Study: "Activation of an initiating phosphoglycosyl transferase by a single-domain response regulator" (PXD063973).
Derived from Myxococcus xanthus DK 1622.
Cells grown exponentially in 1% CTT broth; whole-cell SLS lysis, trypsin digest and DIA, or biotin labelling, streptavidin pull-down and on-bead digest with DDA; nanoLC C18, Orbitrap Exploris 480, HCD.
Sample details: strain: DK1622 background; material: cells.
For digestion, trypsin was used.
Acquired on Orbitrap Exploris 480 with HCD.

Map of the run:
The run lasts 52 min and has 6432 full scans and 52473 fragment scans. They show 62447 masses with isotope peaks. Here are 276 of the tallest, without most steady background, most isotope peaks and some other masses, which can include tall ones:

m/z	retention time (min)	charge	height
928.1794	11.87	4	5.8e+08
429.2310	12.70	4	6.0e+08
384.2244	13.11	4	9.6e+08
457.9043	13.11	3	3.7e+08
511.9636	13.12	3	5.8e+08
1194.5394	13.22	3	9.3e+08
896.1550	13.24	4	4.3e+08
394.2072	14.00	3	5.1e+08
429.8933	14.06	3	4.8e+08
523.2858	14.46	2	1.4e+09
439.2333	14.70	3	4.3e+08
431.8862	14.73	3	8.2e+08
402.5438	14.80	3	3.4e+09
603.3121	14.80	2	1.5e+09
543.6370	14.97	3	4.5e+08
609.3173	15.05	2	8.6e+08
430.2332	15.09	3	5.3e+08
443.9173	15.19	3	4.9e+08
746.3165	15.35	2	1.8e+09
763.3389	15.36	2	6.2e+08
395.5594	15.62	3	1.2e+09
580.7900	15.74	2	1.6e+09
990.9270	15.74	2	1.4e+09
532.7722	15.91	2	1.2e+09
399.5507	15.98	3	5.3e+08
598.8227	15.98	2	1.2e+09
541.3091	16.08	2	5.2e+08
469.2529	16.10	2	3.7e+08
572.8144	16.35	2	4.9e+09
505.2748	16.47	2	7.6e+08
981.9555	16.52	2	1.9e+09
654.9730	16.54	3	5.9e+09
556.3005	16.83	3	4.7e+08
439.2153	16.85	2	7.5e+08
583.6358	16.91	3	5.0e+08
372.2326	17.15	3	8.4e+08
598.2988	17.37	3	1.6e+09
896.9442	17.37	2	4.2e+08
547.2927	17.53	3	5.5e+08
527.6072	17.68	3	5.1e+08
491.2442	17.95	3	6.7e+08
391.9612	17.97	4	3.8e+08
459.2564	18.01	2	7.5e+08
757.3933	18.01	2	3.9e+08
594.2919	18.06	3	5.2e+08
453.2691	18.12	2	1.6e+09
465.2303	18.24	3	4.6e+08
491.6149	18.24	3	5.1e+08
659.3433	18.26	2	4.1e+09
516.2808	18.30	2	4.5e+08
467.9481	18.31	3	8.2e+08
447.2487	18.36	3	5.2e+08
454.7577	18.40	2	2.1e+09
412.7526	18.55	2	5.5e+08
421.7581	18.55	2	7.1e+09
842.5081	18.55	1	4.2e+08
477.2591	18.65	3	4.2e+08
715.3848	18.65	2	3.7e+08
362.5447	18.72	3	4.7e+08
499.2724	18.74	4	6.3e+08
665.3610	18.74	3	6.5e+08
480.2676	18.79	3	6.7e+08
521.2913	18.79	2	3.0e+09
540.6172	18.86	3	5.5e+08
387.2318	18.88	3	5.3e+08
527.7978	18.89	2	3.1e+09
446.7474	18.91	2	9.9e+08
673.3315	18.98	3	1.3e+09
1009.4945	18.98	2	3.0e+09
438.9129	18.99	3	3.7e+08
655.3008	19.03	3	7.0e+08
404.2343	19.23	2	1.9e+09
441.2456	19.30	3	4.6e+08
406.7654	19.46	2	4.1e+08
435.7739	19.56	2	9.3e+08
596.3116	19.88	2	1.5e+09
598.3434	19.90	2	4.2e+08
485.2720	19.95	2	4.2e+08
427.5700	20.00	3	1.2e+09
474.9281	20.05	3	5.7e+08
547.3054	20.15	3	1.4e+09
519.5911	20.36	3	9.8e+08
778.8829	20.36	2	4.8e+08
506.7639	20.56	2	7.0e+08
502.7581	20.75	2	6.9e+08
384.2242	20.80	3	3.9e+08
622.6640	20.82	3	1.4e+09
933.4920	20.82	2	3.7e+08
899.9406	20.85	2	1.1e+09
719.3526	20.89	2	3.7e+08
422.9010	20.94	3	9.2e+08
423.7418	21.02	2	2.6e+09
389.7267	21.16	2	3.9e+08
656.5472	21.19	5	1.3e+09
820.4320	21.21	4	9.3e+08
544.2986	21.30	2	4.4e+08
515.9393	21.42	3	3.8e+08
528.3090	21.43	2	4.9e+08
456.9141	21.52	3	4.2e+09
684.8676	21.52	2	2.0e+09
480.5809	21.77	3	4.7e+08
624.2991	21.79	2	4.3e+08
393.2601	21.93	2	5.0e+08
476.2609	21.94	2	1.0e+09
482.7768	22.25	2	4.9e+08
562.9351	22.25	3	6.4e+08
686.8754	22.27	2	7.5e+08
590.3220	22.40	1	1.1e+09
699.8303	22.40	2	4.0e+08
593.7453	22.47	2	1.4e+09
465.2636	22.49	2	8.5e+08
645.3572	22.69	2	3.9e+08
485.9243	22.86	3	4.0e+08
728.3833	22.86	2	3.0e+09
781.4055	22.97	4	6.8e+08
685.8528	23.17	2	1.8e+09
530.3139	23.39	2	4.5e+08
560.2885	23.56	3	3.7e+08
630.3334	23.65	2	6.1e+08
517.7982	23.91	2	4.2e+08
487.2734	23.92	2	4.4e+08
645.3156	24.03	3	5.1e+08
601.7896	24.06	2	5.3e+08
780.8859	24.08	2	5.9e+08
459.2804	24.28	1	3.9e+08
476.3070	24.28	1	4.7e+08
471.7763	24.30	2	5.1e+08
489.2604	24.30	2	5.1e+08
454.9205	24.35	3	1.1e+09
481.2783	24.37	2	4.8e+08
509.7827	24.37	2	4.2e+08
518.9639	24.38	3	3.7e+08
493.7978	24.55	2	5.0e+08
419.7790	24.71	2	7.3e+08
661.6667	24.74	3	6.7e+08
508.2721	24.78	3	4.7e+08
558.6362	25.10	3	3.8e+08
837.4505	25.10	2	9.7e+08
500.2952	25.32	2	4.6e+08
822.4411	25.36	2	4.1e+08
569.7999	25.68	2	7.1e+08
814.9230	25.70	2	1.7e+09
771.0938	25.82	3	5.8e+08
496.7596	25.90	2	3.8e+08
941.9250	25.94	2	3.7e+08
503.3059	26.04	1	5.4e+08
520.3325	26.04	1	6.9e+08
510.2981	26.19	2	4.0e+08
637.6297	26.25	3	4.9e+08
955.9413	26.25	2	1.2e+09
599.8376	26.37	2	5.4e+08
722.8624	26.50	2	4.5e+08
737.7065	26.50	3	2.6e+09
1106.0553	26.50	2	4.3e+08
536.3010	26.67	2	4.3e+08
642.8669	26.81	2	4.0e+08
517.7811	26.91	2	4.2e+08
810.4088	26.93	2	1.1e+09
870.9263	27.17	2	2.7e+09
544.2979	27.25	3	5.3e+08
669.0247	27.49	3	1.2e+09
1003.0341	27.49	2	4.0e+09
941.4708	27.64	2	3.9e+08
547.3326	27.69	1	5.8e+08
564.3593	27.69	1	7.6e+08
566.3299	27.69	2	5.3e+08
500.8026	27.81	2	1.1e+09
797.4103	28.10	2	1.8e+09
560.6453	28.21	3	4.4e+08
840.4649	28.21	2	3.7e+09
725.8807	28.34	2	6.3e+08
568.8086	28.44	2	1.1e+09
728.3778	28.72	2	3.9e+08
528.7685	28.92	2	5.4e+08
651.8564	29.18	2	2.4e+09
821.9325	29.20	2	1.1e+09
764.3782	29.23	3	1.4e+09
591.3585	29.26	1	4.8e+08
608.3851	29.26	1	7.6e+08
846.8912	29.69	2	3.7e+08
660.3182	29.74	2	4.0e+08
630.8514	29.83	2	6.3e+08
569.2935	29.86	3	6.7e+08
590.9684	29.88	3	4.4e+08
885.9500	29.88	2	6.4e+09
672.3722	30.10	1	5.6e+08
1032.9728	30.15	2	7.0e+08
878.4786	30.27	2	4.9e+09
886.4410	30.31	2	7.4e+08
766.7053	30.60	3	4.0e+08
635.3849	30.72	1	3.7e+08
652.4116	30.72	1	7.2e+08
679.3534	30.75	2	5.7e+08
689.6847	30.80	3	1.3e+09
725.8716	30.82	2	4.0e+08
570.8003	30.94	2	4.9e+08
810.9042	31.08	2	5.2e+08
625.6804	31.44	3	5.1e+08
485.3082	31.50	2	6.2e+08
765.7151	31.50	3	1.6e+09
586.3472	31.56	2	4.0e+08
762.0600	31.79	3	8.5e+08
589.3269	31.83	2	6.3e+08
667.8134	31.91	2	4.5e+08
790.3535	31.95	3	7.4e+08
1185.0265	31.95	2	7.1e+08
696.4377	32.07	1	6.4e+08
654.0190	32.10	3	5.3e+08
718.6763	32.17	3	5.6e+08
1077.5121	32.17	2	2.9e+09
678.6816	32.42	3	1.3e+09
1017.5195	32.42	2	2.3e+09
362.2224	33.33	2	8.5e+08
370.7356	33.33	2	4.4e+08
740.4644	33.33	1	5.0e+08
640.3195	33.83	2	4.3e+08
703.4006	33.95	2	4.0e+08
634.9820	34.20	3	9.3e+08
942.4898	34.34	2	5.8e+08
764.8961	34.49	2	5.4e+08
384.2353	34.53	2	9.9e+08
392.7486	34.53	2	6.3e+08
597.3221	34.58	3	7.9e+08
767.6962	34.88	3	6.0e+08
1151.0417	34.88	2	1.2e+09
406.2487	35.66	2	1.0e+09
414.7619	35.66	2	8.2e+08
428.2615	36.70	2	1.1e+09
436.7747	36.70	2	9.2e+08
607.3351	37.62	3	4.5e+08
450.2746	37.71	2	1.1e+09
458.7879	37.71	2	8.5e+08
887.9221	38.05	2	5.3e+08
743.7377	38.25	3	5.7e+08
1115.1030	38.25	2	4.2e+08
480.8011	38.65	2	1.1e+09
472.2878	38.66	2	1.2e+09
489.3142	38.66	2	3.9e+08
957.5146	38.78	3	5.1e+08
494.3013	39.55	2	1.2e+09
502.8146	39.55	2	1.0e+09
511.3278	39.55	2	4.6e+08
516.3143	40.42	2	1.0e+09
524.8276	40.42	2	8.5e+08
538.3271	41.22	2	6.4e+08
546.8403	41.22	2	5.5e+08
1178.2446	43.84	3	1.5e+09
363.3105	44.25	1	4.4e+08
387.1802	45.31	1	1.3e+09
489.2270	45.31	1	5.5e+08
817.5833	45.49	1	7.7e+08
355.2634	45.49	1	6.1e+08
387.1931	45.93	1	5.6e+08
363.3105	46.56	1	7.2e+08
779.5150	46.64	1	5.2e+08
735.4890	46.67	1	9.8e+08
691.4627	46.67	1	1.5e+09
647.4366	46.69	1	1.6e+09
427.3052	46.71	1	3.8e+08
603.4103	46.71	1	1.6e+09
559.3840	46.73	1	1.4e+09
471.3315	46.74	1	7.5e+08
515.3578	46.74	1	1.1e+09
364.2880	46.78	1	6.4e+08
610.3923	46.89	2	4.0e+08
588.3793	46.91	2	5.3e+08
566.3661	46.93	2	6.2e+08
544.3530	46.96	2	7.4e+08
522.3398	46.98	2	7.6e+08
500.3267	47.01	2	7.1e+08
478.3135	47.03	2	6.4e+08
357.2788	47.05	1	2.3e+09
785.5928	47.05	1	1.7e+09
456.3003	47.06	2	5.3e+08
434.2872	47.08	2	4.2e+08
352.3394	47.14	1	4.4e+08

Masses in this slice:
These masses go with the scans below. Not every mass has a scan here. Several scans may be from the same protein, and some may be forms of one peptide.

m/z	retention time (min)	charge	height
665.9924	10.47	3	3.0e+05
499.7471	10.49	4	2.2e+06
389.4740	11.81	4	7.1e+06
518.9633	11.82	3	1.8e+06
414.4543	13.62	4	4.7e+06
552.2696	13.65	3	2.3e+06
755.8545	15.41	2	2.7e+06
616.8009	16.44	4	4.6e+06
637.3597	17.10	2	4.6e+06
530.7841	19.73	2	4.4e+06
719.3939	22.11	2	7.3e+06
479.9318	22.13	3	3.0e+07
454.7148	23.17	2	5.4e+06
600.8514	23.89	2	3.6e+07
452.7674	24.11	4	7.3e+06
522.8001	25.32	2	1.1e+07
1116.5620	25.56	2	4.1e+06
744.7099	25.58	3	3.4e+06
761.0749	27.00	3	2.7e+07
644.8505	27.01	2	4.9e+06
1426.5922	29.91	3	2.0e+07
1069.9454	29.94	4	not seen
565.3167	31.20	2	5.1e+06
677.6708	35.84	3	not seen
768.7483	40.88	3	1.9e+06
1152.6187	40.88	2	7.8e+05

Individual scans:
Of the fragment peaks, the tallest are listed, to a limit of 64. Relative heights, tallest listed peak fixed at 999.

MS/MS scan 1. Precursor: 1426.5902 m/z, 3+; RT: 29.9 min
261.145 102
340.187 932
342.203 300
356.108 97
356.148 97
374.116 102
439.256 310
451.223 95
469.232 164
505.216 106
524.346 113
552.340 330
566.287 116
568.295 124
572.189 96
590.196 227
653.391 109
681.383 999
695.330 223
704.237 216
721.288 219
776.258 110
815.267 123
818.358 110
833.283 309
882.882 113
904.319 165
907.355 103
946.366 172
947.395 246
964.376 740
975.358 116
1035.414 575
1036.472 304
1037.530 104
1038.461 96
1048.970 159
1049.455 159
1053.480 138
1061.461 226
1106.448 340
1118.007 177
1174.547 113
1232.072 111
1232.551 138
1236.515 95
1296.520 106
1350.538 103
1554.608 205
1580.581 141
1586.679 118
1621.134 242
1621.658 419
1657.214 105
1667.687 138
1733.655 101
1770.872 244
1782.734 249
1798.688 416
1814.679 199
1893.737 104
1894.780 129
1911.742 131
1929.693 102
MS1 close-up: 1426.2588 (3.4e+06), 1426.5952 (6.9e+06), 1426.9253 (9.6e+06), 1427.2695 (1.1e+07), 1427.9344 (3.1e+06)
Fragment annotation: 261.15 y2 +EI, 505.22 y4 +ED, 721.29 y6 +SE, 907.36 y8 +GE, 964.38 y9 +G, 1035.41 y10 +A, 1106.45 y11 +A, 1580.58 y15, 1814.68 y17 +SF, 1929.69 y18 +D, 1621.13 y30(2+), 1798.69 y33(2+) +PEE, 342.20 b3 +VIE, 439.26 b4 +P, 552.34 b5 +I, 681.38 b6 +E, 1053.48 b19(2+), 1118.01 b20(2+) +E, 1174.55 b21(2+) +L, 1232.07 b22(2+) +D, 1657.21 b30(2+), 946.37 y9-H2O, 524.35 a5, 653.39 a6, 340.19 int IEP, 356.15 int EPE, 469.23 int EPIE, 566.29 int PIEPE, 695.33 int PIEPEE
Peptide candidates:
#1 VIEPIEPEEPAGRGEDEEEELDSFDDDEAAGGESEEDEI via the M+1 peak [0.90]
Source protein: Conserved domain protein (MXAN_5724, Q1D0G1)

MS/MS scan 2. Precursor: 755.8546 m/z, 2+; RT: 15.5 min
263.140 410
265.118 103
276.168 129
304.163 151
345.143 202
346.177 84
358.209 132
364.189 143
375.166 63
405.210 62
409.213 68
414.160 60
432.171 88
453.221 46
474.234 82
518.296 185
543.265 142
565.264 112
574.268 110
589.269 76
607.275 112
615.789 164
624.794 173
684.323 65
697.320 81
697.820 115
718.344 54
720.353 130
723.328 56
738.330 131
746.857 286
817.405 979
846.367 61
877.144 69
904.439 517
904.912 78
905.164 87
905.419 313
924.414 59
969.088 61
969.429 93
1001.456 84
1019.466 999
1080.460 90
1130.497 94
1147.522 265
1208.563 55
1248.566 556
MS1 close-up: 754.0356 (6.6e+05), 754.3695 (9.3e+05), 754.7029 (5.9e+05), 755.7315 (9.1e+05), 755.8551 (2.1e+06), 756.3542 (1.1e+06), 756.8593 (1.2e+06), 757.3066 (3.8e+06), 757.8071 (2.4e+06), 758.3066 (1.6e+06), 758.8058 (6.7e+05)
Fragment annotation: 276.17 y2 +TR, 405.21 y3 +E, 518.30 y4 +L, 720.35 y6 +SD, 817.41 y7 +P, 409.21 y7(2+), 904.44 y8 +S, 1019.47 y9 +D, 1147.52 y10 +Q, 574.27 y10(2+), 1248.57 y11 +T, 624.79 y11(2+), 263.14 b2 +VY, 364.19 b3 +T, 607.28 b5 +QD, 1001.46 y9-H2O, 1130.50 y10-NH3, 565.26 y10-H2O(2+), 615.79 y11-H2O(2+), 697.32 y12-H2O(2+), 697.82 y12-NH3(2+), 346.18 b3-H2O, 474.23 b4-H2O, 589.27 b5-H2O, 746.86 precursor-H2O(2+), 265.12 int YT, 345.14 int TQD, 432.17 int TQDS
Peptide candidates:
#1 VYTQDSPSDLETR [0.99]
Source protein: Acetyltransferase, GNAT family (MXAN_4417, Q1D435)

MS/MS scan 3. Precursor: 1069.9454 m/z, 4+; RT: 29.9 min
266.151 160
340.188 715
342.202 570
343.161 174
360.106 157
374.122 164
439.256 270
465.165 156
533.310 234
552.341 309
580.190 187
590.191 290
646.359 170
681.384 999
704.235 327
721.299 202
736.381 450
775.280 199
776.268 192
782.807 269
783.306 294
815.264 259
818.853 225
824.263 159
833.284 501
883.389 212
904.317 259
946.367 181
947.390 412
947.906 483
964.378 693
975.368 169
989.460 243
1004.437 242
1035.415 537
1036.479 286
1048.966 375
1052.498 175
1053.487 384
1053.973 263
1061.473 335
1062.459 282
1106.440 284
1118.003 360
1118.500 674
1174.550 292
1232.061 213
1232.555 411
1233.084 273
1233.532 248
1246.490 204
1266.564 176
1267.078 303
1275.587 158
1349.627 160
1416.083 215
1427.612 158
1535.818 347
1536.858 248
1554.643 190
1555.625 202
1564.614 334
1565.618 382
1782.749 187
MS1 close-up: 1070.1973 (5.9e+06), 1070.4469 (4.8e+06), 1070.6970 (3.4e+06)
Fragment annotation: 721.30 y6, 964.38 y9 +GGE, 1035.42 y10 +A, 342.20 b3 +VIE, 439.26 b4 +P, 552.34 b5 +I, 681.38 b6 +E, 1053.49 b19(2+), 1118.00 b20(2+) +E, 1174.55 b21(2+) +L, 1232.06 b22(2+) +D, 1275.59 b23(2+) +S, 946.37 y9-H2O, 1266.56 b23-H2O(2+), 340.19 int IEP, 360.11 int DDE, 374.12 int EDE, 465.17 int DSFD, 1118.50 b20(2+) iso1, 1232.56 b22(2+) iso1
Peptide candidates:
#1 VIEPIEPEEPAGRGEDEEEELDSFDDDEAAGGESEEDEI [0.90]
Source protein: Conserved domain protein (MXAN_5724, Q1D0G1)

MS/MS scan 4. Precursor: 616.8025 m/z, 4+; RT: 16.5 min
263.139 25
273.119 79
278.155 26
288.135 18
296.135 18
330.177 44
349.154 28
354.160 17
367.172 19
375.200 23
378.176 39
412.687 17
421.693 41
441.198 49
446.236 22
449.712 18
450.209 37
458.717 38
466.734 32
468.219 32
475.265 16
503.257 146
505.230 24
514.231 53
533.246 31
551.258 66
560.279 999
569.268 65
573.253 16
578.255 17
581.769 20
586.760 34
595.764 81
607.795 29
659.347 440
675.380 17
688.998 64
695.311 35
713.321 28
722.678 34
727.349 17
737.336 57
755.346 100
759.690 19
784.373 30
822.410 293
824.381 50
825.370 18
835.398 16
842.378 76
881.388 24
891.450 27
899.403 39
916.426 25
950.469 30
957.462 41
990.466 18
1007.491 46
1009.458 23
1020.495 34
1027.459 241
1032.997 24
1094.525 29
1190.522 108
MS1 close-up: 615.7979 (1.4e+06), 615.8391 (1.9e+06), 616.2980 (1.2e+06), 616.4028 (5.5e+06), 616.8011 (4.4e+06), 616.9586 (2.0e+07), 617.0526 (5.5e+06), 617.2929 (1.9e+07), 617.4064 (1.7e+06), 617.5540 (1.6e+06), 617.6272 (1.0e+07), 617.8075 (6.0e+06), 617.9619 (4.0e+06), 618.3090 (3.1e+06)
Fragment annotation: 835.40 y7, 1033.00 y18(2+), 689.00 y18(3+), 722.68 y19(3+) +T, 784.37 y21(3+) +GQ, 1007.49 b10-H2O, 569.27 b11-NH3(2+)
Peptide candidates:
#1 LGQTPEGADREPLHQALTDC[+57.0215]QK [0.60]
Source protein: Uncharacterized protein (MXAN_6625, Q1CXY0), if the peptide is right
Likely co-fragmented peptide: VLESESIAGATR (2+), giving 475.27 y5, 675.38 y7, 891.45 y9, 1020.50 y10

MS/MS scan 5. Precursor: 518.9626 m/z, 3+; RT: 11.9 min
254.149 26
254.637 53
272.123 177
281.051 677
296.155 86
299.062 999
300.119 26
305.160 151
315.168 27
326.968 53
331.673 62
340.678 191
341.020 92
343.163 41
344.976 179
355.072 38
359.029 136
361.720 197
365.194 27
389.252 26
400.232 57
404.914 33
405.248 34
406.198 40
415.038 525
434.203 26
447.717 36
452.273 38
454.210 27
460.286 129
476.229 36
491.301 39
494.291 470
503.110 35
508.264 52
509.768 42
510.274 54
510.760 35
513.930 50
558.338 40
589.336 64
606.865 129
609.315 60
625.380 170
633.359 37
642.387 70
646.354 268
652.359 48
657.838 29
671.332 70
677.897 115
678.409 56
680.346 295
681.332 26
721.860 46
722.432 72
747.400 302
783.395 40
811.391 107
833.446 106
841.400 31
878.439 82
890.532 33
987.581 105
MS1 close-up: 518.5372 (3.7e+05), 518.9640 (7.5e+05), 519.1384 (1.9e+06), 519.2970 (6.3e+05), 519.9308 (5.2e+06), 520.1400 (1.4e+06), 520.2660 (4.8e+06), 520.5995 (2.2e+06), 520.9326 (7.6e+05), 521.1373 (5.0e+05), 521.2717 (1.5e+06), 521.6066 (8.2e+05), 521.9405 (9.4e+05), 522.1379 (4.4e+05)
Fragment annotation: 400.23 y3 +PQR, 625.38 y5 +PK, 722.43 y6 +P, 361.72 y6(2+), 890.53 y8 +PA, 987.58 y9 +P, 494.29 y9(2+), 558.34 y10(2+) +K, 606.87 y11(2+) +P, 642.39 y12(2+) +A, 677.90 y13(2+) +A, 452.27 y13(3+), 272.12 b3 +AEA, 343.16 b4 +A, 833.45 b9, 315.17 a4, 491.30 int PKPPA
Peptide candidates:
#1 AEAAPKPPAPPKPQR [0.99]
Source protein: Uncharacterized protein (MXAN_1099, Q1DDB4)
Likely co-fragmented peptide: VRHDTAMTGEATLR (3+), giving 389.25 y3, 460.29 y4, 508.26 b4, 589.34 y5, 609.32 b5, 646.35 y6, 680.35 b6, 747.40 y7, 811.39 b7, 878.44 y8

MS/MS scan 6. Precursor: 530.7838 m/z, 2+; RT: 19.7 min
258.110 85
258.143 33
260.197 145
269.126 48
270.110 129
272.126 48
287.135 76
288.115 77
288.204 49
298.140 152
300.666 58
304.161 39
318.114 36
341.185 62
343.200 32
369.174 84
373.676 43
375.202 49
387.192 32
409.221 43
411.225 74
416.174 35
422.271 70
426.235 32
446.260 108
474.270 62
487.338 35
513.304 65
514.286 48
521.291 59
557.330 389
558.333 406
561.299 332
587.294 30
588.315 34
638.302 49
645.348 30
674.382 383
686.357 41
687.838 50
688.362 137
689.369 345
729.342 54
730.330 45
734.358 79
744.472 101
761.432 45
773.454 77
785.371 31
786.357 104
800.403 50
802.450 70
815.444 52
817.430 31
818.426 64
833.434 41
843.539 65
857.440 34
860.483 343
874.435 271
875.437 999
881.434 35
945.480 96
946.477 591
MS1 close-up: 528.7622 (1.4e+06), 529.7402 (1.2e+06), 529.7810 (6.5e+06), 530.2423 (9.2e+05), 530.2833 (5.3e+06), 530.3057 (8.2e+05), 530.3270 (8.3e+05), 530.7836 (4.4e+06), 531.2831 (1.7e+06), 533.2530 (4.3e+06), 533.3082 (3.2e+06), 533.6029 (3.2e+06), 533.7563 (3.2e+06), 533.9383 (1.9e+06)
Fragment annotation: 304.16 y2 +ER, 375.20 y3 +A, 474.27 y4 +V, 561.30 y5 +S, 674.38 y6 +L, 773.45 y7 +V, 860.48 y8 +S, 288.12 b3 +AES, 387.19 b4 +V, 587.29 b6 +LS, 287.14 y2-NH3, 270.11 b3-H2O, 369.17 b4-H2O, 258.14 int SVA
Peptide candidates:
#1 AESVLSVAER [0.99]
Source protein: Methyl-accepting chemotaxis protein (MXAN_6027, Q1CZL1)

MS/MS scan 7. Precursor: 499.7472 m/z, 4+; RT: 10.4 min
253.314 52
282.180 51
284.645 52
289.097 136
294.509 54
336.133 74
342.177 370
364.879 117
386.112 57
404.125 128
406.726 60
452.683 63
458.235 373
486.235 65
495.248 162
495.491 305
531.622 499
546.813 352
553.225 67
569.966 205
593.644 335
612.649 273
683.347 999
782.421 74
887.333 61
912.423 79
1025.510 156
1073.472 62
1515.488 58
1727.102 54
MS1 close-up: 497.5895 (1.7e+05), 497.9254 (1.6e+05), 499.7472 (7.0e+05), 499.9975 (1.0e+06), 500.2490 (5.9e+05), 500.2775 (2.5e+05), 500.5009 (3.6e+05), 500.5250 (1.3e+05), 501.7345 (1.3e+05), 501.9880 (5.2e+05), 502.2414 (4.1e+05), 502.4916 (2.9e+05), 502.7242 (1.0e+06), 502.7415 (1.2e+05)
Fragment annotation: 458.24 y4, 683.35 y6 +PQ, 342.18 y6(2+), 546.81 y10(2+), 364.88 y10(3+), 531.62 y14(3+), 569.97 y15(3+) +D, 593.64 y16(3+) +A, 612.65 y17(3+) +G, 289.10 b3 +C[+57.0215]GA, 404.13 b4 +D, 452.68 b8(2+), 284.65 y5-H2O(2+), 386.11 b4-H2O, 336.13 b6-NH3(2+), 887.33 b8-NH3, 495.25 precursor-H2O(4+), 495.49 precursor-NH3(4+), 282.18 int PAL
Peptide candidates:
#1 C[+57.0215]GADQRESPALKPQPEGR [0.90]
Source protein: Conserved domain protein (MXAN_5724, Q1D0G1)

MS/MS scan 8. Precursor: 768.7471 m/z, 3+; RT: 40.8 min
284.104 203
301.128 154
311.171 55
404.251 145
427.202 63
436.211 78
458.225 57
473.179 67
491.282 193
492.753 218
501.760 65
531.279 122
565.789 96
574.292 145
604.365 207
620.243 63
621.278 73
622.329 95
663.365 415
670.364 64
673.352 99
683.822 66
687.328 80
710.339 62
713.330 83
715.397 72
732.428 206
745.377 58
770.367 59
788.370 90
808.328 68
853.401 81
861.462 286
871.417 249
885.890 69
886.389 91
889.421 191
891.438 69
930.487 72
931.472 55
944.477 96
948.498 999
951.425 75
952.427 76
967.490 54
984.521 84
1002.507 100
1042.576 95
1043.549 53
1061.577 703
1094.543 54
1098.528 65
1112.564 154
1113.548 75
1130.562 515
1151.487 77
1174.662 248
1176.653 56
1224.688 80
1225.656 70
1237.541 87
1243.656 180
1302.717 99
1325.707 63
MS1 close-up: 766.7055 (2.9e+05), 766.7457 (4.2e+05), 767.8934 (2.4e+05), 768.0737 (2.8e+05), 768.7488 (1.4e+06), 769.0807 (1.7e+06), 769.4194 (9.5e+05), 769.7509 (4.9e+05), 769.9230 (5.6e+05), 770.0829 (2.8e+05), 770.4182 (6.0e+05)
Fragment annotation: 404.25 y4, 491.28 y5 +S, 604.37 y6 +L, 732.43 y7 +Q, 861.46 y8 +E, 948.50 y9 +S, 1061.58 y10 +I, 1174.66 y11 +I, 1302.72 y12 +Q, 687.33 b8, 788.37 b9 +T, 889.42 b10 +T, 1002.51 b11 +L, 1130.56 b12 +Q, 1243.66 b13 +I, 715.40 y7-NH3, 930.49 y9-H2O, 931.47 y9-NH3, 770.37 b9-H2O, 871.42 b10-H2O, 1112.56 b12-H2O, 1113.55 b12-NH3, 458.23 int ISEQ
Peptide candidates:
#1 IGSTGEAATTLQIISEQLSSAVK [0.99]
Source protein: Methyl-accepting chemotaxis protein (MXAN_6027, Q1CZL1)

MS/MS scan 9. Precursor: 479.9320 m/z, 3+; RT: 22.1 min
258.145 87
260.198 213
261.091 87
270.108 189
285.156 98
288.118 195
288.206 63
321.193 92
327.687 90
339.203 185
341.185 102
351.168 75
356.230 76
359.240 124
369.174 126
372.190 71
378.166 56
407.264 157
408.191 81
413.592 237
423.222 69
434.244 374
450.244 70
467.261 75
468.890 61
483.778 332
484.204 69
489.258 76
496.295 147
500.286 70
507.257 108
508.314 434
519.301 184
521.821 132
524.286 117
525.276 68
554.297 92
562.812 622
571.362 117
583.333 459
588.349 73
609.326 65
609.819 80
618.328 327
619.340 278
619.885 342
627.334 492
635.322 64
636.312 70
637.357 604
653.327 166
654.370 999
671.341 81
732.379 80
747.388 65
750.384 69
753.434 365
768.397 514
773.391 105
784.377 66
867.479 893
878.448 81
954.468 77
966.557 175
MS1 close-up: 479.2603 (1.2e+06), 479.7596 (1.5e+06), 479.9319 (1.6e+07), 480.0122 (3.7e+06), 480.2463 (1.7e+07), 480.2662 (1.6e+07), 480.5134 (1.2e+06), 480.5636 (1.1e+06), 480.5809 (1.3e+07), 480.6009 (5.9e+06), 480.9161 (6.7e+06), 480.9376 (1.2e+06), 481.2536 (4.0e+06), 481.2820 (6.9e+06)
Fragment annotation: 288.21 y2 +LR, 359.24 y3 +A, 496.30 y4 +H, 583.33 y5 +S, 654.37 y6 +A, 327.69 y6(2+), 753.43 y7 +V, 867.48 y8 +N, 434.24 y8(2+), 966.56 y9 +V, 483.78 y9(2+), 519.30 y10(2+) +A, 562.81 y11(2+) +S, 627.33 y12(2+) +E, 554.30 y11-NH3(2+), 618.33 y12-H2O(2+), 270.11 int ESA-H2O, 285.16 int AVN, 288.12 int ESA, 372.19 int SAVN
Peptide candidates:
#1 ALESAVNVASHALR [0.99]
Source protein: Uncharacterized protein (MXAN_1099, Q1DDB4)
Likely co-fragmented peptide: EKVQGEMETFLK (3+), giving 258.15 b2, 260.20 y2, 407.26 y3, 508.31 y4, 637.36 y5, 671.34 b6, 768.40 y6, 954.47 y8

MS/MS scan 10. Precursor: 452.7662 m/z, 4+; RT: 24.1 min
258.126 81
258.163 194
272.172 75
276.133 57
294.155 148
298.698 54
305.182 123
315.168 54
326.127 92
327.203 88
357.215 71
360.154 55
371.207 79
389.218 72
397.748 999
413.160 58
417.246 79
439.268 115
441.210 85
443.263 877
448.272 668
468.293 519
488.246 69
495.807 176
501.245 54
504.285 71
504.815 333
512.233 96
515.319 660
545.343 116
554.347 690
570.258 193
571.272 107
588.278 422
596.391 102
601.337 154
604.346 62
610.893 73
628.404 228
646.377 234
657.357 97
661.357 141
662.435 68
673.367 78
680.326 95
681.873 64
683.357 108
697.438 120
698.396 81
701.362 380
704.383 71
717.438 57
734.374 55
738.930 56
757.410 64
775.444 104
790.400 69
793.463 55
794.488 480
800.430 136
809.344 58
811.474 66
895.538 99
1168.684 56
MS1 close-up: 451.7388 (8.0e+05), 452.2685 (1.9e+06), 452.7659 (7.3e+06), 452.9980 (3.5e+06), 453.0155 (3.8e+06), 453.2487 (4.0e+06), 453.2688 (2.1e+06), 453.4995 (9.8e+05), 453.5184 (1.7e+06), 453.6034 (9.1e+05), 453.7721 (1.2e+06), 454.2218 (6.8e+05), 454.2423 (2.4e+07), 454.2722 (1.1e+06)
Fragment annotation: 272.17 y2 +PR, 468.29 y4 +PV, 596.39 y5 +K, 298.70 y5(2+), 697.44 y6 +T, 794.49 y7 +P, 397.75 y7(2+), 895.54 y8 +T, 448.27 y8(2+), 504.82 y9(2+) +L, 554.35 y10(2+) +V, 610.89 y11(2+) +I, 315.17 b3 +KGE, 501.25 b4 +W, 588.28 b5 +S, 701.36 b6 +I, 800.43 b7 +V, 439.27 y8-H2O(2+), 495.81 y9-H2O(2+), 545.34 y10-H2O(2+), 738.93 y13-NH3(2+), 683.36 b6-H2O, 673.37 a6, 327.20 int PTK
Peptide candidates:
#1 KGEWSIVLTPTKPVPR [0.99]
Source protein: Methyltransferase type 11 domain-containing protein (MXAN_4369, Q1D481)
Likely co-fragmented peptide: QFLPLASK (2+), giving 276.13 b2, 305.18 y3, 389.22 b3, 515.32 y5, 628.40 y6

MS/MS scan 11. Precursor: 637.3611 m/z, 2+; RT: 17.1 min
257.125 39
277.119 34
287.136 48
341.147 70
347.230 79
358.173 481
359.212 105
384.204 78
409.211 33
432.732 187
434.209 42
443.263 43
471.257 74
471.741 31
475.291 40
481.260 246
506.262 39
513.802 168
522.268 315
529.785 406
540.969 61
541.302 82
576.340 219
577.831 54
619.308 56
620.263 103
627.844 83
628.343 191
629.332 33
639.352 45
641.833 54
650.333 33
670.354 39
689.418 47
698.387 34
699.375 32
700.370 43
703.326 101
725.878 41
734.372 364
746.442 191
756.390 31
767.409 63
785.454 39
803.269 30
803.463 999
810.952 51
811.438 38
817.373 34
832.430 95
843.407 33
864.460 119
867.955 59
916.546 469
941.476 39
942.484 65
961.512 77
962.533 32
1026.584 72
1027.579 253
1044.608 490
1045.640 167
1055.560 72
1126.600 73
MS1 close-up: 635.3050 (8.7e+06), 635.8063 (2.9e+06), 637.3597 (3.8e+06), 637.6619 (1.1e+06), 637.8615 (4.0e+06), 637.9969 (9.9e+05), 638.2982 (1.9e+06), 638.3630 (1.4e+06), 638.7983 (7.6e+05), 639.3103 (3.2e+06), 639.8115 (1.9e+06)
Fragment annotation: 347.23 y3 +TVK, 475.29 y4 +Q, 576.34 y5 +T, 689.42 y6 +I, 746.44 y7 +G, 803.46 y8 +G, 916.55 y9 +I, 1044.61 y10 +Q, 358.17 b3 +TQQ, 471.26 b4 +I, 698.39 b7 +GGI, 785.45 y8-H2O, 1026.58 y10-H2O, 1027.58 y10-NH3, 513.80 y10-H2O(2+), 577.83 y11-H2O(2+), 341.15 b3-NH3, 443.26 a4, 257.13 int QQ
Peptide candidates:
#1 TQQIGGITQTVK [0.99]
Source protein: Methyl-accepting chemotaxis protein (MXAN_6027, Q1CZL1)

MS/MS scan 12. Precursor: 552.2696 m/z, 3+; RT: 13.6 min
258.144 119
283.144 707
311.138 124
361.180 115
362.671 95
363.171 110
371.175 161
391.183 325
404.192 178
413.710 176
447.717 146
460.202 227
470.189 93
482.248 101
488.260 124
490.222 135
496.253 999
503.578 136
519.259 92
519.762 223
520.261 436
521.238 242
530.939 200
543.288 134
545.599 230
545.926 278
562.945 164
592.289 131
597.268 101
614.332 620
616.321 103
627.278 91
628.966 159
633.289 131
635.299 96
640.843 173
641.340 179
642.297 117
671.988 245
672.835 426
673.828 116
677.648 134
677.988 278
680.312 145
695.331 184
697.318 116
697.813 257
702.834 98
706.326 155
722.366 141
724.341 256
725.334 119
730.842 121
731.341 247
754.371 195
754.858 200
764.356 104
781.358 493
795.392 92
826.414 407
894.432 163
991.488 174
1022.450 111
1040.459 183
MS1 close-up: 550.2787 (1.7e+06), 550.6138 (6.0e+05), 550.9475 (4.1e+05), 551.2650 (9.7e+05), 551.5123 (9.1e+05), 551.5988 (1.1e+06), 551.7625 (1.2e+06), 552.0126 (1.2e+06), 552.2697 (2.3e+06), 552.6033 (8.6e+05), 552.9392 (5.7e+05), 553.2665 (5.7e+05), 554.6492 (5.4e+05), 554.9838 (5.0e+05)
Fragment annotation: 404.19 y3 +C[+57.0215]PK, 614.33 y5 +PI, 826.41 y7 +PD, 413.71 y7(2+), 672.84 y11(2+), 754.37 y12(2+) +Y, 311.14 b2 +FY, 521.24 b8(2+), 706.33 b11(2+) +PIC[+57.0215], 754.86 b12(2+) +P, 722.37 y12-CH4SO(2+), 697.32 b11-H2O(2+), 697.81 b11-NH3(2+), 283.14 a2, 530.94 precursor-CH4SO(3+), 371.18 int PIC[+57.0215], 519.26 int DM[+15.9949]KK
Peptide candidates:
#1 FYDM[+15.9949]KKPDPIC[+57.0215]PK [0.99]
Source protein: Conserved domain protein (MXAN_5724, Q1D0G1)
Likely co-fragmented peptide: TAEESPKGPAEDPLGPHEGER (4+), giving 361.18 y3, 490.22 y4, 724.34 y6, 781.36 y7, 991.49 y9

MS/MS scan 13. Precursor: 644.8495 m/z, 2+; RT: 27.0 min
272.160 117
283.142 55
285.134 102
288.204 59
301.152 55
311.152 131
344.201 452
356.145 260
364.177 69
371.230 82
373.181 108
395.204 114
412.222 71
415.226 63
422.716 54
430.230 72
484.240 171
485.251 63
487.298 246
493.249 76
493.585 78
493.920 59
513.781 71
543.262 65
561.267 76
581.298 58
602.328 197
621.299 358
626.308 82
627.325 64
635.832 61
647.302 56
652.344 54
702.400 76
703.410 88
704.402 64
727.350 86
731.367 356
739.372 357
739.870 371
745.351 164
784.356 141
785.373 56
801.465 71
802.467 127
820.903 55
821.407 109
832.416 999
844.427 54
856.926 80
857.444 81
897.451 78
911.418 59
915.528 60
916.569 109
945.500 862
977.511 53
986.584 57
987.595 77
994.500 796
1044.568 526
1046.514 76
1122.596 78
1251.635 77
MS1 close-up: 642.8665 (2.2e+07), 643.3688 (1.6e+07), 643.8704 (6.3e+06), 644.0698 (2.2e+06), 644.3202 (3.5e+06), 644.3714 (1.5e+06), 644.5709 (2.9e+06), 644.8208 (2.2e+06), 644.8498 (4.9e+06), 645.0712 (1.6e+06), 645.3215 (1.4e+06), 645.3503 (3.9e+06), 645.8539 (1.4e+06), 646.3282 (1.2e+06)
Fragment annotation: 288.20 y2 +LR, 487.30 y5 +GAA, 602.33 y6 +D, 731.37 y7 +E, 832.42 y8 +T, 945.50 y9 +L, 1044.57 y10 +V, 344.20 b3 +MLV, 513.78 y10-H2O(2+)
Peptide candidates:
#1 MLVLTEDGAALR [0.99]
Source protein: Transcriptional regulator, MarR family (MXAN_6486, Q1CYB5)
Likely co-fragmented peptide: TGASLMTTVAYPEEKPIYPEGYR (4+), giving 395.20 y3, 430.23 b5, 561.27 b6, 621.30 y5, 897.45 y7, 994.50 y8, 1122.60 y9, 1251.64 y10

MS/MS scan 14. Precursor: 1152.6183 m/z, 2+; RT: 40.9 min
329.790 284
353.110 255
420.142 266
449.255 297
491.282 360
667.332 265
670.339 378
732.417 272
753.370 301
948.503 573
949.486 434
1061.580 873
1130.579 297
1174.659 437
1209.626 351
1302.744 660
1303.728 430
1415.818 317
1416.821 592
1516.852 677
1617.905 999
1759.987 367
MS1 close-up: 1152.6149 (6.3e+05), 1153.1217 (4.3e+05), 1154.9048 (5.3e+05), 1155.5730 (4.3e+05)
Same neutral mass as scan 8, in a different charge state and at about the same time. Shared peaks include scan 8's b12, y5, y7, y9, y10, y11 and y12.
Fragment annotation: 491.28 y5, 732.42 y7 +QL, 948.50 y9 +SE, 1061.58 y10 +I, 1174.66 y11 +I, 1302.74 y12 +Q, 1415.82 y13 +L, 1516.85 y14 +T, 1617.91 y15 +T, 1759.99 y17 +AA, 1130.58 b12
Peptide candidates:
#1 IGSTGEAATTLQIISEQLSSAVK [0.90]
Source protein: Methyl-accepting chemotaxis protein (MXAN_6027, Q1CZL1)

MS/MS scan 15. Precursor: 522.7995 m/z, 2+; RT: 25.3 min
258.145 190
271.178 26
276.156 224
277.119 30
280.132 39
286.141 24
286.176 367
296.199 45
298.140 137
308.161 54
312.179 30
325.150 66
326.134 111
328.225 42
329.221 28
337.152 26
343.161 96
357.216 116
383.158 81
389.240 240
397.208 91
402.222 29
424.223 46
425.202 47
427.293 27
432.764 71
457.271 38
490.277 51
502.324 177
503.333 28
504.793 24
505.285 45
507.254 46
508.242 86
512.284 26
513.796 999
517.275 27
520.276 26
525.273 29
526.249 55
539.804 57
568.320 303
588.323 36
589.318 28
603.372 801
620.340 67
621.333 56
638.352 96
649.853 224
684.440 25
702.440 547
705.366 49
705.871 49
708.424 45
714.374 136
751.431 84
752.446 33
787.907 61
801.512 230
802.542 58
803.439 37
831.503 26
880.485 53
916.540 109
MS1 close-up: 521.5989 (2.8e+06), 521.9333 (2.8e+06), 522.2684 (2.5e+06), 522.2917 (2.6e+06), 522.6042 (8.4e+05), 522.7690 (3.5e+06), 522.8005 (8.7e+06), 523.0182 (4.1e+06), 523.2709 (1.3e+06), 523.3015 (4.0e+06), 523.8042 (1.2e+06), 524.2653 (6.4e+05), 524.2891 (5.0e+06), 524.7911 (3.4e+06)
Fragment annotation: 276.16 y2 +EK, 389.24 y3 +L, 502.32 y4 +L, 603.37 y5 +T, 702.44 y6 +V, 801.51 y7 +V, 916.54 y8 +D, 343.16 b3 +QDV, 258.15 y2-H2O, 325.15 b3-H2O, 326.13 b3-NH3, 424.22 b4-H2O, 425.20 b4-NH3, 526.25 b5-NH3, 638.35 b6-H2O, 751.43 b7-H2O, 880.49 b8-H2O, 513.80 precursor-H2O(2+), 328.23 int TLL, 427.29 int VTLL
Peptide candidates:
#1 QDVVTLLEK [0.99]
Source protein: Uncharacterized protein (MXAN_1099, Q1DDB4)

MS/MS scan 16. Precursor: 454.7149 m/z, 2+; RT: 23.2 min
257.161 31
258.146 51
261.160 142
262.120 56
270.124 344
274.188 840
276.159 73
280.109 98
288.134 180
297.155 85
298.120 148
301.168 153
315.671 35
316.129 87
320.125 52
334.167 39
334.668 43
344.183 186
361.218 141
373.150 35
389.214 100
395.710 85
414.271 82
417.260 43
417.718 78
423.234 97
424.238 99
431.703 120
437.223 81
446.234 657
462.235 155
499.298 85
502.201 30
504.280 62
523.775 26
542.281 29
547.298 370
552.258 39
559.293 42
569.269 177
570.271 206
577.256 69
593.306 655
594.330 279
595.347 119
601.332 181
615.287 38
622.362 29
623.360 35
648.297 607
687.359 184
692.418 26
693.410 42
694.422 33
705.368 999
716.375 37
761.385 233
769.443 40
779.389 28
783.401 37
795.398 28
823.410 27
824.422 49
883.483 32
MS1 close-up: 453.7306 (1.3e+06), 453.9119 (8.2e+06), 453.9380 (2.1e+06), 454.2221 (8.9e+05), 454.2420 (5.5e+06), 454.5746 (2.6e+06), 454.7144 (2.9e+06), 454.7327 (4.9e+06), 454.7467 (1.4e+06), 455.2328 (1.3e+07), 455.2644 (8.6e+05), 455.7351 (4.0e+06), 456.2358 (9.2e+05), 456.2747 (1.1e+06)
Fragment annotation: 274.19 y2 +VR, 389.21 y3 +D, 446.23 y4 +G, 593.31 y5 +F, 297.16 y5(2+), 779.39 y6 +W, 316.13 b2 +EW, 257.16 y2-NH3, 298.12 b2-H2O, 502.20 b4-H2O, 288.13 a2, 320.13 int FGD
Peptide candidates:
#1 EWFGDVR [0.99]
Source protein: Methyltransferase type 11 domain-containing protein (MXAN_4369, Q1D481)

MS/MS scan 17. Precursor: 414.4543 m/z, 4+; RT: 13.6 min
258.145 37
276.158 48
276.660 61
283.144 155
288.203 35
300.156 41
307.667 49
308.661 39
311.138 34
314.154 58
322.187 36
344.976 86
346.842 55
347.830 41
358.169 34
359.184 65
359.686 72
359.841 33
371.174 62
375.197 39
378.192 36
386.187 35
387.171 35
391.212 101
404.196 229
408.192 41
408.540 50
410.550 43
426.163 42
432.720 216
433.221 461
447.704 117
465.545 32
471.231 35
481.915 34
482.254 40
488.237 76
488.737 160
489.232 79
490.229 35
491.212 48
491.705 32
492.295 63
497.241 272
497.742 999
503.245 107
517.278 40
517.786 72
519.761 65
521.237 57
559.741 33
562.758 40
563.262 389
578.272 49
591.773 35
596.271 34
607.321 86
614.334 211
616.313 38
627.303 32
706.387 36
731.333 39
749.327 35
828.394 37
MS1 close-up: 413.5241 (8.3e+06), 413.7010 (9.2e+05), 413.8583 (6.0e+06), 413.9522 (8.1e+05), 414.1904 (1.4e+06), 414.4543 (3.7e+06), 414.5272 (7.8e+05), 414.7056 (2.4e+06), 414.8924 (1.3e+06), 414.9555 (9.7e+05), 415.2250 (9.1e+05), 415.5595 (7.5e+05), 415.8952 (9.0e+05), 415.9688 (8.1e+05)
The same neutral mass as scan 12, in a different charge state and at about the same time. Recurring here: that scan's b2, b8(2+), y3 and y5.
Fragment annotation: 404.20 y3 +C[+57.0215]PK, 517.28 y4 +I, 614.33 y5 +P, 307.67 y5(2+), 410.55 y10(3+), 503.25 y12(3+) +YD, 311.14 b2 +FY, 426.16 b3 +D, 521.24 b8(2+), 347.83 b8(3+), 386.19 y3-H2O, 387.17 y3-NH3, 283.14 a2
Peptide candidates:
#1 FYDM[+15.9949]KKPDPIC[+57.0215]PK [0.99]
Source protein: Conserved domain protein (MXAN_5724, Q1D0G1)

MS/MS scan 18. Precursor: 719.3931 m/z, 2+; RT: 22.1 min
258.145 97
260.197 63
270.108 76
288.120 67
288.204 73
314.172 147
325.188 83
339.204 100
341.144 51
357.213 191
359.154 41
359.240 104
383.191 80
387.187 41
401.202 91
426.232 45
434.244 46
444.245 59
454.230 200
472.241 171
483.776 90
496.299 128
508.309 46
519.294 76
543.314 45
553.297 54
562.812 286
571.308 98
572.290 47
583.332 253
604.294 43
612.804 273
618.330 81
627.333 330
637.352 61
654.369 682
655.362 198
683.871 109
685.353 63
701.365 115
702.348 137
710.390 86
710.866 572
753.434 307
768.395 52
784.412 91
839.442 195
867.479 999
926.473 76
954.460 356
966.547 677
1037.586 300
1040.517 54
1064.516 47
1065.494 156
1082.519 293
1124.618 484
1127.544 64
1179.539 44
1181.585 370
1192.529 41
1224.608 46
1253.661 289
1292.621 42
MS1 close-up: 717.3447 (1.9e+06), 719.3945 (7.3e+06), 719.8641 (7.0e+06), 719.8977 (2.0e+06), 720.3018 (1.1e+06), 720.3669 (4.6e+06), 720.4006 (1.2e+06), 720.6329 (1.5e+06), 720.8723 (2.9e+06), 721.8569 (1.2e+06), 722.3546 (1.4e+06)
The same neutral mass as scan 9, at another charge and at about the same time. Recurring here: scan 9's y7, y8, y8(2+), y9, y9(2+), y10(2+), y11(2+) and y12(2+).
Fragment annotation: 288.20 y2 +LR, 359.24 y3 +A, 496.30 y4 +H, 583.33 y5 +S, 654.37 y6 +A, 753.43 y7 +V, 867.48 y8 +N, 434.24 y8(2+), 966.55 y9 +V, 483.78 y9(2+), 1037.59 y10 +A, 519.29 y10(2+), 1124.62 y11 +S, 562.81 y11(2+), 1253.66 y12 +E, 627.33 y12(2+), 683.87 y13(2+) +L, 314.17 b3 +ALE, 401.20 b4 +S, 472.24 b5 +A, 571.31 b6 +V, 685.35 b7 +N, 618.33 y12-H2O(2+), 383.19 b4-H2O, 454.23 b5-H2O, 553.30 b6-H2O, 444.25 a5, 543.31 a6, 710.39 precursor-H2O(2+), 270.11 int ESA-H2O, 288.12 int ESA, 387.19 int ESAV
Peptide candidates:
#1 ALESAVNVASHALR [0.99]
Source protein: Uncharacterized protein (MXAN_1099, Q1DDB4)
Likely co-fragmented peptide: EKVQGEMETFLK (2+), giving 258.15 b2, 260.20 y2, 357.21 b3, 508.31 y4, 637.35 y5, 768.40 y6, 954.46 y8, 1082.52 y9, 1179.54 b10, 1181.59 y10, 1292.62 b11

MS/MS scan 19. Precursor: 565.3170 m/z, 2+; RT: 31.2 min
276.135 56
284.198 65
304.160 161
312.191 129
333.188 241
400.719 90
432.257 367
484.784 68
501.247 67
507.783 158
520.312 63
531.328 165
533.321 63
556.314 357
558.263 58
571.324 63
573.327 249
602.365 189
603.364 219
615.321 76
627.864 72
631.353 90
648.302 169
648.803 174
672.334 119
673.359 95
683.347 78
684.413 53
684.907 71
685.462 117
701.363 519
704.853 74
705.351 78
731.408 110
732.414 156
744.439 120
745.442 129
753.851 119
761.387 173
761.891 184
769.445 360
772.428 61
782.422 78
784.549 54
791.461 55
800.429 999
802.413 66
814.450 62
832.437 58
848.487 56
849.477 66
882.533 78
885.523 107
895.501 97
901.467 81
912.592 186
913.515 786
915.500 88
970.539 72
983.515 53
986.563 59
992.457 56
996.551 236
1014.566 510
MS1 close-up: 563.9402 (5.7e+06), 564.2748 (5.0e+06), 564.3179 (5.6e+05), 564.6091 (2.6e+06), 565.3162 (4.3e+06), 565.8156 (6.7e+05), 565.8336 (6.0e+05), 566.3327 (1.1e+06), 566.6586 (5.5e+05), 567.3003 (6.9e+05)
Relative to scan 10, this peptide measures about 678.42 Da lighter. The peaks in common include scan 10's b4, b6 and b7.
Fragment annotation: 501.25 b4, 701.36 b6 +SI, 800.43 b7 +V, 400.72 b7(2+), 913.52 b8 +L, 1014.57 b9 +T, 507.78 b9(2+), 312.19 y3-H2O, 983.52 y9-H2O, 683.35 b6-H2O, 782.42 b7-H2O, 895.50 b8-H2O, 996.55 b9-H2O, 885.52 a8, 986.56 a9, 556.31 precursor-H2O(2+)
Peptide candidates:
#1 KGEWSIVLTP [0.98]
Source protein: Methyltransferase type 11 domain-containing protein (MXAN_4369, Q1D481)

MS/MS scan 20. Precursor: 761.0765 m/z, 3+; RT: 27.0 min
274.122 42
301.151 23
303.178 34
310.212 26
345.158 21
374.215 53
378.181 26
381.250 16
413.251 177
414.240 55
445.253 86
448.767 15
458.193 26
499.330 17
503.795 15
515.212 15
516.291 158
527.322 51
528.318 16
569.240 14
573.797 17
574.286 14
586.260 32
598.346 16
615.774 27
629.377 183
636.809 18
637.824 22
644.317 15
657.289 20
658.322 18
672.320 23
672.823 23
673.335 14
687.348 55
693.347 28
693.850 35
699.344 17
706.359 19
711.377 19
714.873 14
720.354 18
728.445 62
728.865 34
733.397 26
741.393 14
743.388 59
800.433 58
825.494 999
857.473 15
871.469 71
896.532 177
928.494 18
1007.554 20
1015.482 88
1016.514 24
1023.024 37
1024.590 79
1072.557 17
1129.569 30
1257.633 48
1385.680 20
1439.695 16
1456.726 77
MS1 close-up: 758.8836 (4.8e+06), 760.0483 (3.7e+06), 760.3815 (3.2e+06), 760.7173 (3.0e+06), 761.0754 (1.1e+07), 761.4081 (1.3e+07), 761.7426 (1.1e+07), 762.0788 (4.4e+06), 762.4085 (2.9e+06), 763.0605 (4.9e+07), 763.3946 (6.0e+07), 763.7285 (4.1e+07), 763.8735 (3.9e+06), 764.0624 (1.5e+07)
Fragment annotation: 303.18 y3 +GAR, 374.22 y4 +A, 445.25 y5 +A, 516.29 y6 +A, 629.38 y7 +L, 728.45 y8 +V, 825.49 y9 +P, 413.25 y9(2+), 896.53 y10 +A, 448.77 y10(2+), 1024.59 y11 +Q, 741.39 y17(2+), 301.15 b3 +GKD, 414.24 b4 +I, 527.32 b5 +L, 687.35 b6 +C[+57.0215], 800.43 b7 +L, 871.47 b8 +A, 928.49 b9 +G, 1072.56 b11 +SG, 1129.57 b12 +G, 1257.63 b13 +Q, 1385.68 b14 +Q, 693.35 b14(2+), 1456.73 b15 +A, 728.87 b15(2+), 1007.55 y11-NH3, 1439.70 b15-NH3, 720.35 b15-NH3(2+), 274.12 int LC[+57.0215], 310.21 int PVL, 345.16 int C[+57.0215]LA, 381.25 int APVL, 693.85 b14(2+) iso1
Peptide candidates:
#1 GKDILC[+57.0215]LAGSGGQQAPVLAAAGAR [0.99]
Source protein: Methyltransferase type 11 domain-containing protein (MXAN_4369, Q1D481)

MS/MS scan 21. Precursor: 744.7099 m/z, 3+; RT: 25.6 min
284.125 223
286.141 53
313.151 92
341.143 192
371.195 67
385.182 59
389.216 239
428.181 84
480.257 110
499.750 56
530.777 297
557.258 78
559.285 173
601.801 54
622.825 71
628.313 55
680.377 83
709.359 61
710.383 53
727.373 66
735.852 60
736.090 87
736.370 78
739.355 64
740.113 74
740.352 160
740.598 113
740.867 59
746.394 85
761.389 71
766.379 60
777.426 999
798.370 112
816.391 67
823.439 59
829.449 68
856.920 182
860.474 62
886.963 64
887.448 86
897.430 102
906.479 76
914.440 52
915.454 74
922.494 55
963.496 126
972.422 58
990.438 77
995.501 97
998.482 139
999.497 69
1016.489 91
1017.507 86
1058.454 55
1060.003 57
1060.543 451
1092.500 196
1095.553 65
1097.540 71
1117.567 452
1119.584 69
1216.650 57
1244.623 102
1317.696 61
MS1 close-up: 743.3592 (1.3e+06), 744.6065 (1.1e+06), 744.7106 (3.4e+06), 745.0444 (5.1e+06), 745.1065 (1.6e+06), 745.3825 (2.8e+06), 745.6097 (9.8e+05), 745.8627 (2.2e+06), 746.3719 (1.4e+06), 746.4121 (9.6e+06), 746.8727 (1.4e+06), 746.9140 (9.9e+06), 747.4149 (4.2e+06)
Fragment annotation: 480.26 y4, 680.38 y6 +TV, 777.43 y7 +P, 389.22 y7(2+), 906.48 y8 +E, 963.50 y9 +G, 1060.54 y10 +P, 530.78 y10(2+), 1117.57 y11 +G, 559.29 y11(2+), 1216.65 y12 +V, 1317.70 y13 +T, 371.20 b4, 557.26 b6 +GE, 915.45 b10, 1016.49 b11 +T, 798.37 b9-H2O, 897.43 b10-H2O, 998.48 b11-H2O, 1097.54 b12-H2O, 887.45 a10, 284.13 int PGE, 286.14 int VEG
Peptide candidates:
#1 AAVEGETGTVTVGPGEPTVSAFR [0.99]
Source protein: Uncharacterized protein (MXAN_1099, Q1DDB4)

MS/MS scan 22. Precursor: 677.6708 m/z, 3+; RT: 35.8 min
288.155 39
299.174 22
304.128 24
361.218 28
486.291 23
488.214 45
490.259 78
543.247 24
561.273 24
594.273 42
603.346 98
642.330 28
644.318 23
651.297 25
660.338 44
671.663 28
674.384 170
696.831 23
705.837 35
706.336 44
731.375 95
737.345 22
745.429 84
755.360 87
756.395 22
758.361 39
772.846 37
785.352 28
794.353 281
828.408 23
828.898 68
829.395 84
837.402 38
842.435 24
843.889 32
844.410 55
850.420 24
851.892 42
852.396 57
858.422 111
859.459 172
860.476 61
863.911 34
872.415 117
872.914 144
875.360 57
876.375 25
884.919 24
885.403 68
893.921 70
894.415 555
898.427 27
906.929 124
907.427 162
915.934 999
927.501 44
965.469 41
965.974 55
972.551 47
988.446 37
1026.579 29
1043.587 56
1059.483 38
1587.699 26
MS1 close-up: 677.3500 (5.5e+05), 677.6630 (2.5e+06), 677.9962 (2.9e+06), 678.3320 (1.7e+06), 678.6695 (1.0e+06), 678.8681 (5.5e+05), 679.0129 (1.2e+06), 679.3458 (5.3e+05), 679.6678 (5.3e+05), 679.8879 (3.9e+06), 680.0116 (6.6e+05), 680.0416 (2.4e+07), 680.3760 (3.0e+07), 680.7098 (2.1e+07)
Fragment annotation: 361.22 y3 +SVR, 490.26 y4 +E, 603.35 y5 +I, 674.38 y6 +A, 745.43 y7 +A, 859.46 y8 +N, 972.55 y9 +L, 1043.59 y10 +A, 543.25 b5, 875.36 b8 +SNM, 988.45 b9 +L, 1059.48 b10 +A, 842.44 y8-NH3
Peptide candidates:
#1 DLADQSNMLALNAAIESVR [0.90]
Source protein: Methyl-accepting chemotaxis protein (MXAN_6027, Q1CZL1)

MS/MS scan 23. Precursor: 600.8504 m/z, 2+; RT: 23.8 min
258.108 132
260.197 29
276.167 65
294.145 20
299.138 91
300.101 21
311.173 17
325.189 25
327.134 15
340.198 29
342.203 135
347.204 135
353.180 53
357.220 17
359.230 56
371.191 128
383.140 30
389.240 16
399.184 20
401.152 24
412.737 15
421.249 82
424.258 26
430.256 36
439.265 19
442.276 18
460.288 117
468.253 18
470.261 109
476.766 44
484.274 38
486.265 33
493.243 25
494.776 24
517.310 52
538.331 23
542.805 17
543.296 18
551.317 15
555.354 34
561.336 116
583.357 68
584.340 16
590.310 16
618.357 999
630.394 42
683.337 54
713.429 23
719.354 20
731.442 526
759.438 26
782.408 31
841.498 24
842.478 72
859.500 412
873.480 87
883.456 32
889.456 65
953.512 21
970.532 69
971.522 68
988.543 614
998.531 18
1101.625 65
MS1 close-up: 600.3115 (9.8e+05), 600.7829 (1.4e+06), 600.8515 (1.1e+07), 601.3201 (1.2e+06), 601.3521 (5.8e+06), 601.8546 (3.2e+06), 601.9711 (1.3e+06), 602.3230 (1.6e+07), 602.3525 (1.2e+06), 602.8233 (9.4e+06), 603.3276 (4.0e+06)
Fragment annotation: 276.17 y2 +TR, 347.20 y3 +A, 460.29 y4 +L, 561.34 y5 +T, 618.36 y6 +G, 731.44 y7 +L, 859.50 y8 +Q, 430.26 y8(2+), 988.54 y9 +E, 494.78 y9(2+), 1101.63 y10 +L, 551.32 y10(2+), 342.20 b3 +VLE, 470.26 b4 +Q, 442.28 y4-H2O, 713.43 y7-H2O, 357.22 y7-H2O(2+), 842.48 y8-NH3, 421.25 y8-H2O(2+), 970.53 y9-H2O, 971.52 y9-NH3, 486.27 y9-NH3(2+), 542.81 y10-NH3(2+), 258.11 int EQ, 353.18 int LEQ-H2O, 371.19 int LEQ, 484.27 int LEQL
Peptide candidates:
#1 VLEQLGTLATR [0.99]
Source protein: Uncharacterized protein (MXAN_1099, Q1DDB4)
Likely co-fragmented peptide: YYNELSAALR (2+), giving 327.13 b2, 517.31 y5, 630.39 y6, 759.44 y7, 873.48 y8

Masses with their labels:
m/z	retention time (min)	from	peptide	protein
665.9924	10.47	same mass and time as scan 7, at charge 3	C[+57.0215]GADQRESPALKPQPEGR	Conserved domain protein (Q1D0G1)
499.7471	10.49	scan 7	C[+57.0215]GADQRESPALKPQPEGR	Conserved domain protein (Q1D0G1)
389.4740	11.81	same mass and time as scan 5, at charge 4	AEAAPKPPAPPKPQR	Uncharacterized protein (Q1DDB4)
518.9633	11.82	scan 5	AEAAPKPPAPPKPQR	Uncharacterized protein (Q1DDB4)
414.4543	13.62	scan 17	FYDM[+15.9949]KKPDPIC[+57.0215]PK	Conserved domain protein (Q1D0G1)
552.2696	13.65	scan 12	FYDM[+15.9949]KKPDPIC[+57.0215]PK	Conserved domain protein (Q1D0G1)
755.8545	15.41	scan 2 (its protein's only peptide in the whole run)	VYTQDSPSDLETR	Acetyltransferase, GNAT family (Q1D435) (rests on one peptide)
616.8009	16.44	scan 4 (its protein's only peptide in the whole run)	LGQTPEGADREPLHQALTDC[+57.0215]QK (uncertain)	Uncharacterized protein (Q1CXY0), if the peptide is right (rests on one peptide)
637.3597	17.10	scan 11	TQQIGGITQTVK	Methyl-accepting chemotaxis protein (Q1CZL1)
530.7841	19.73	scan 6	AESVLSVAER	Methyl-accepting chemotaxis protein (Q1CZL1)
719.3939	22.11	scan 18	ALESAVNVASHALR	Uncharacterized protein (Q1DDB4)
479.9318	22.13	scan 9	ALESAVNVASHALR	Uncharacterized protein (Q1DDB4)
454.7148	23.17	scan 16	EWFGDVR	Methyltransferase type 11 domain-containing protein (Q1D481)
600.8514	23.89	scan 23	VLEQLGTLATR	Uncharacterized protein (Q1DDB4)
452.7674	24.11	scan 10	KGEWSIVLTPTKPVPR	Methyltransferase type 11 domain-containing protein (Q1D481)
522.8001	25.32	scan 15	QDVVTLLEK	Uncharacterized protein (Q1DDB4)
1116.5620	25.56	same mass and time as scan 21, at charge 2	AAVEGETGTVTVGPGEPTVSAFR	Uncharacterized protein (Q1DDB4)
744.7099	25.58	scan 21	AAVEGETGTVTVGPGEPTVSAFR	Uncharacterized protein (Q1DDB4)
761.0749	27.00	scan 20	GKDILC[+57.0215]LAGSGGQQAPVLAAAGAR	Methyltransferase type 11 domain-containing protein (Q1D481)
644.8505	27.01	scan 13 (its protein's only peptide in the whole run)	MLVLTEDGAALR	Transcriptional regulator, MarR family (Q1CYB5) (rests on one peptide)
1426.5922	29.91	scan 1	VIEPIEPEEPAGRGEDEEEELDSFDDDEAAGGESEEDEI via the M+1 peak	Conserved domain protein (Q1D0G1)
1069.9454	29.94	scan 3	VIEPIEPEEPAGRGEDEEEELDSFDDDEAAGGESEEDEI	Conserved domain protein (Q1D0G1)
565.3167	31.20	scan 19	KGEWSIVLTP	Methyltransferase type 11 domain-containing protein (Q1D481)
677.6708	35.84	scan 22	DLADQSNMLALNAAIESVR	Methyl-accepting chemotaxis protein (Q1CZL1)
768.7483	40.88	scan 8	IGSTGEAATTLQIISEQLSSAVK	Methyl-accepting chemotaxis protein (Q1CZL1)
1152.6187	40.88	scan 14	IGSTGEAATTLQIISEQLSSAVK	Methyl-accepting chemotaxis protein (Q1CZL1)

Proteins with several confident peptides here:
- Scans 1, 3, 7, 12 and 17: 3 peptides of Conserved domain protein (MXAN_5724, Q1D0G1). These scans cover residues 19-49 and 59-97 of its 97 residues.
- Scans 5, 9, 15, 18, 21 and 23: 5 peptides of Uncharacterized protein (MXAN_1099, Q1DDB4). These scans cover residues 67-81, 109-119, 202-210, 248-261 and 288-310 of its 318 residues.
- Scans 6, 8, 11, 14 and 22: 4 peptides of Methyl-accepting chemotaxis protein (MXAN_6027, Q1CZL1). These scans cover residues 308-317, 357-387 and 504-526 of its 531 residues.
- Scans 10, 16, 19 and 20: 4 peptides of Methyltransferase type 11 domain-containing protein (MXAN_4369, Q1D481). These scans cover residues 39-85 of its 263 residues.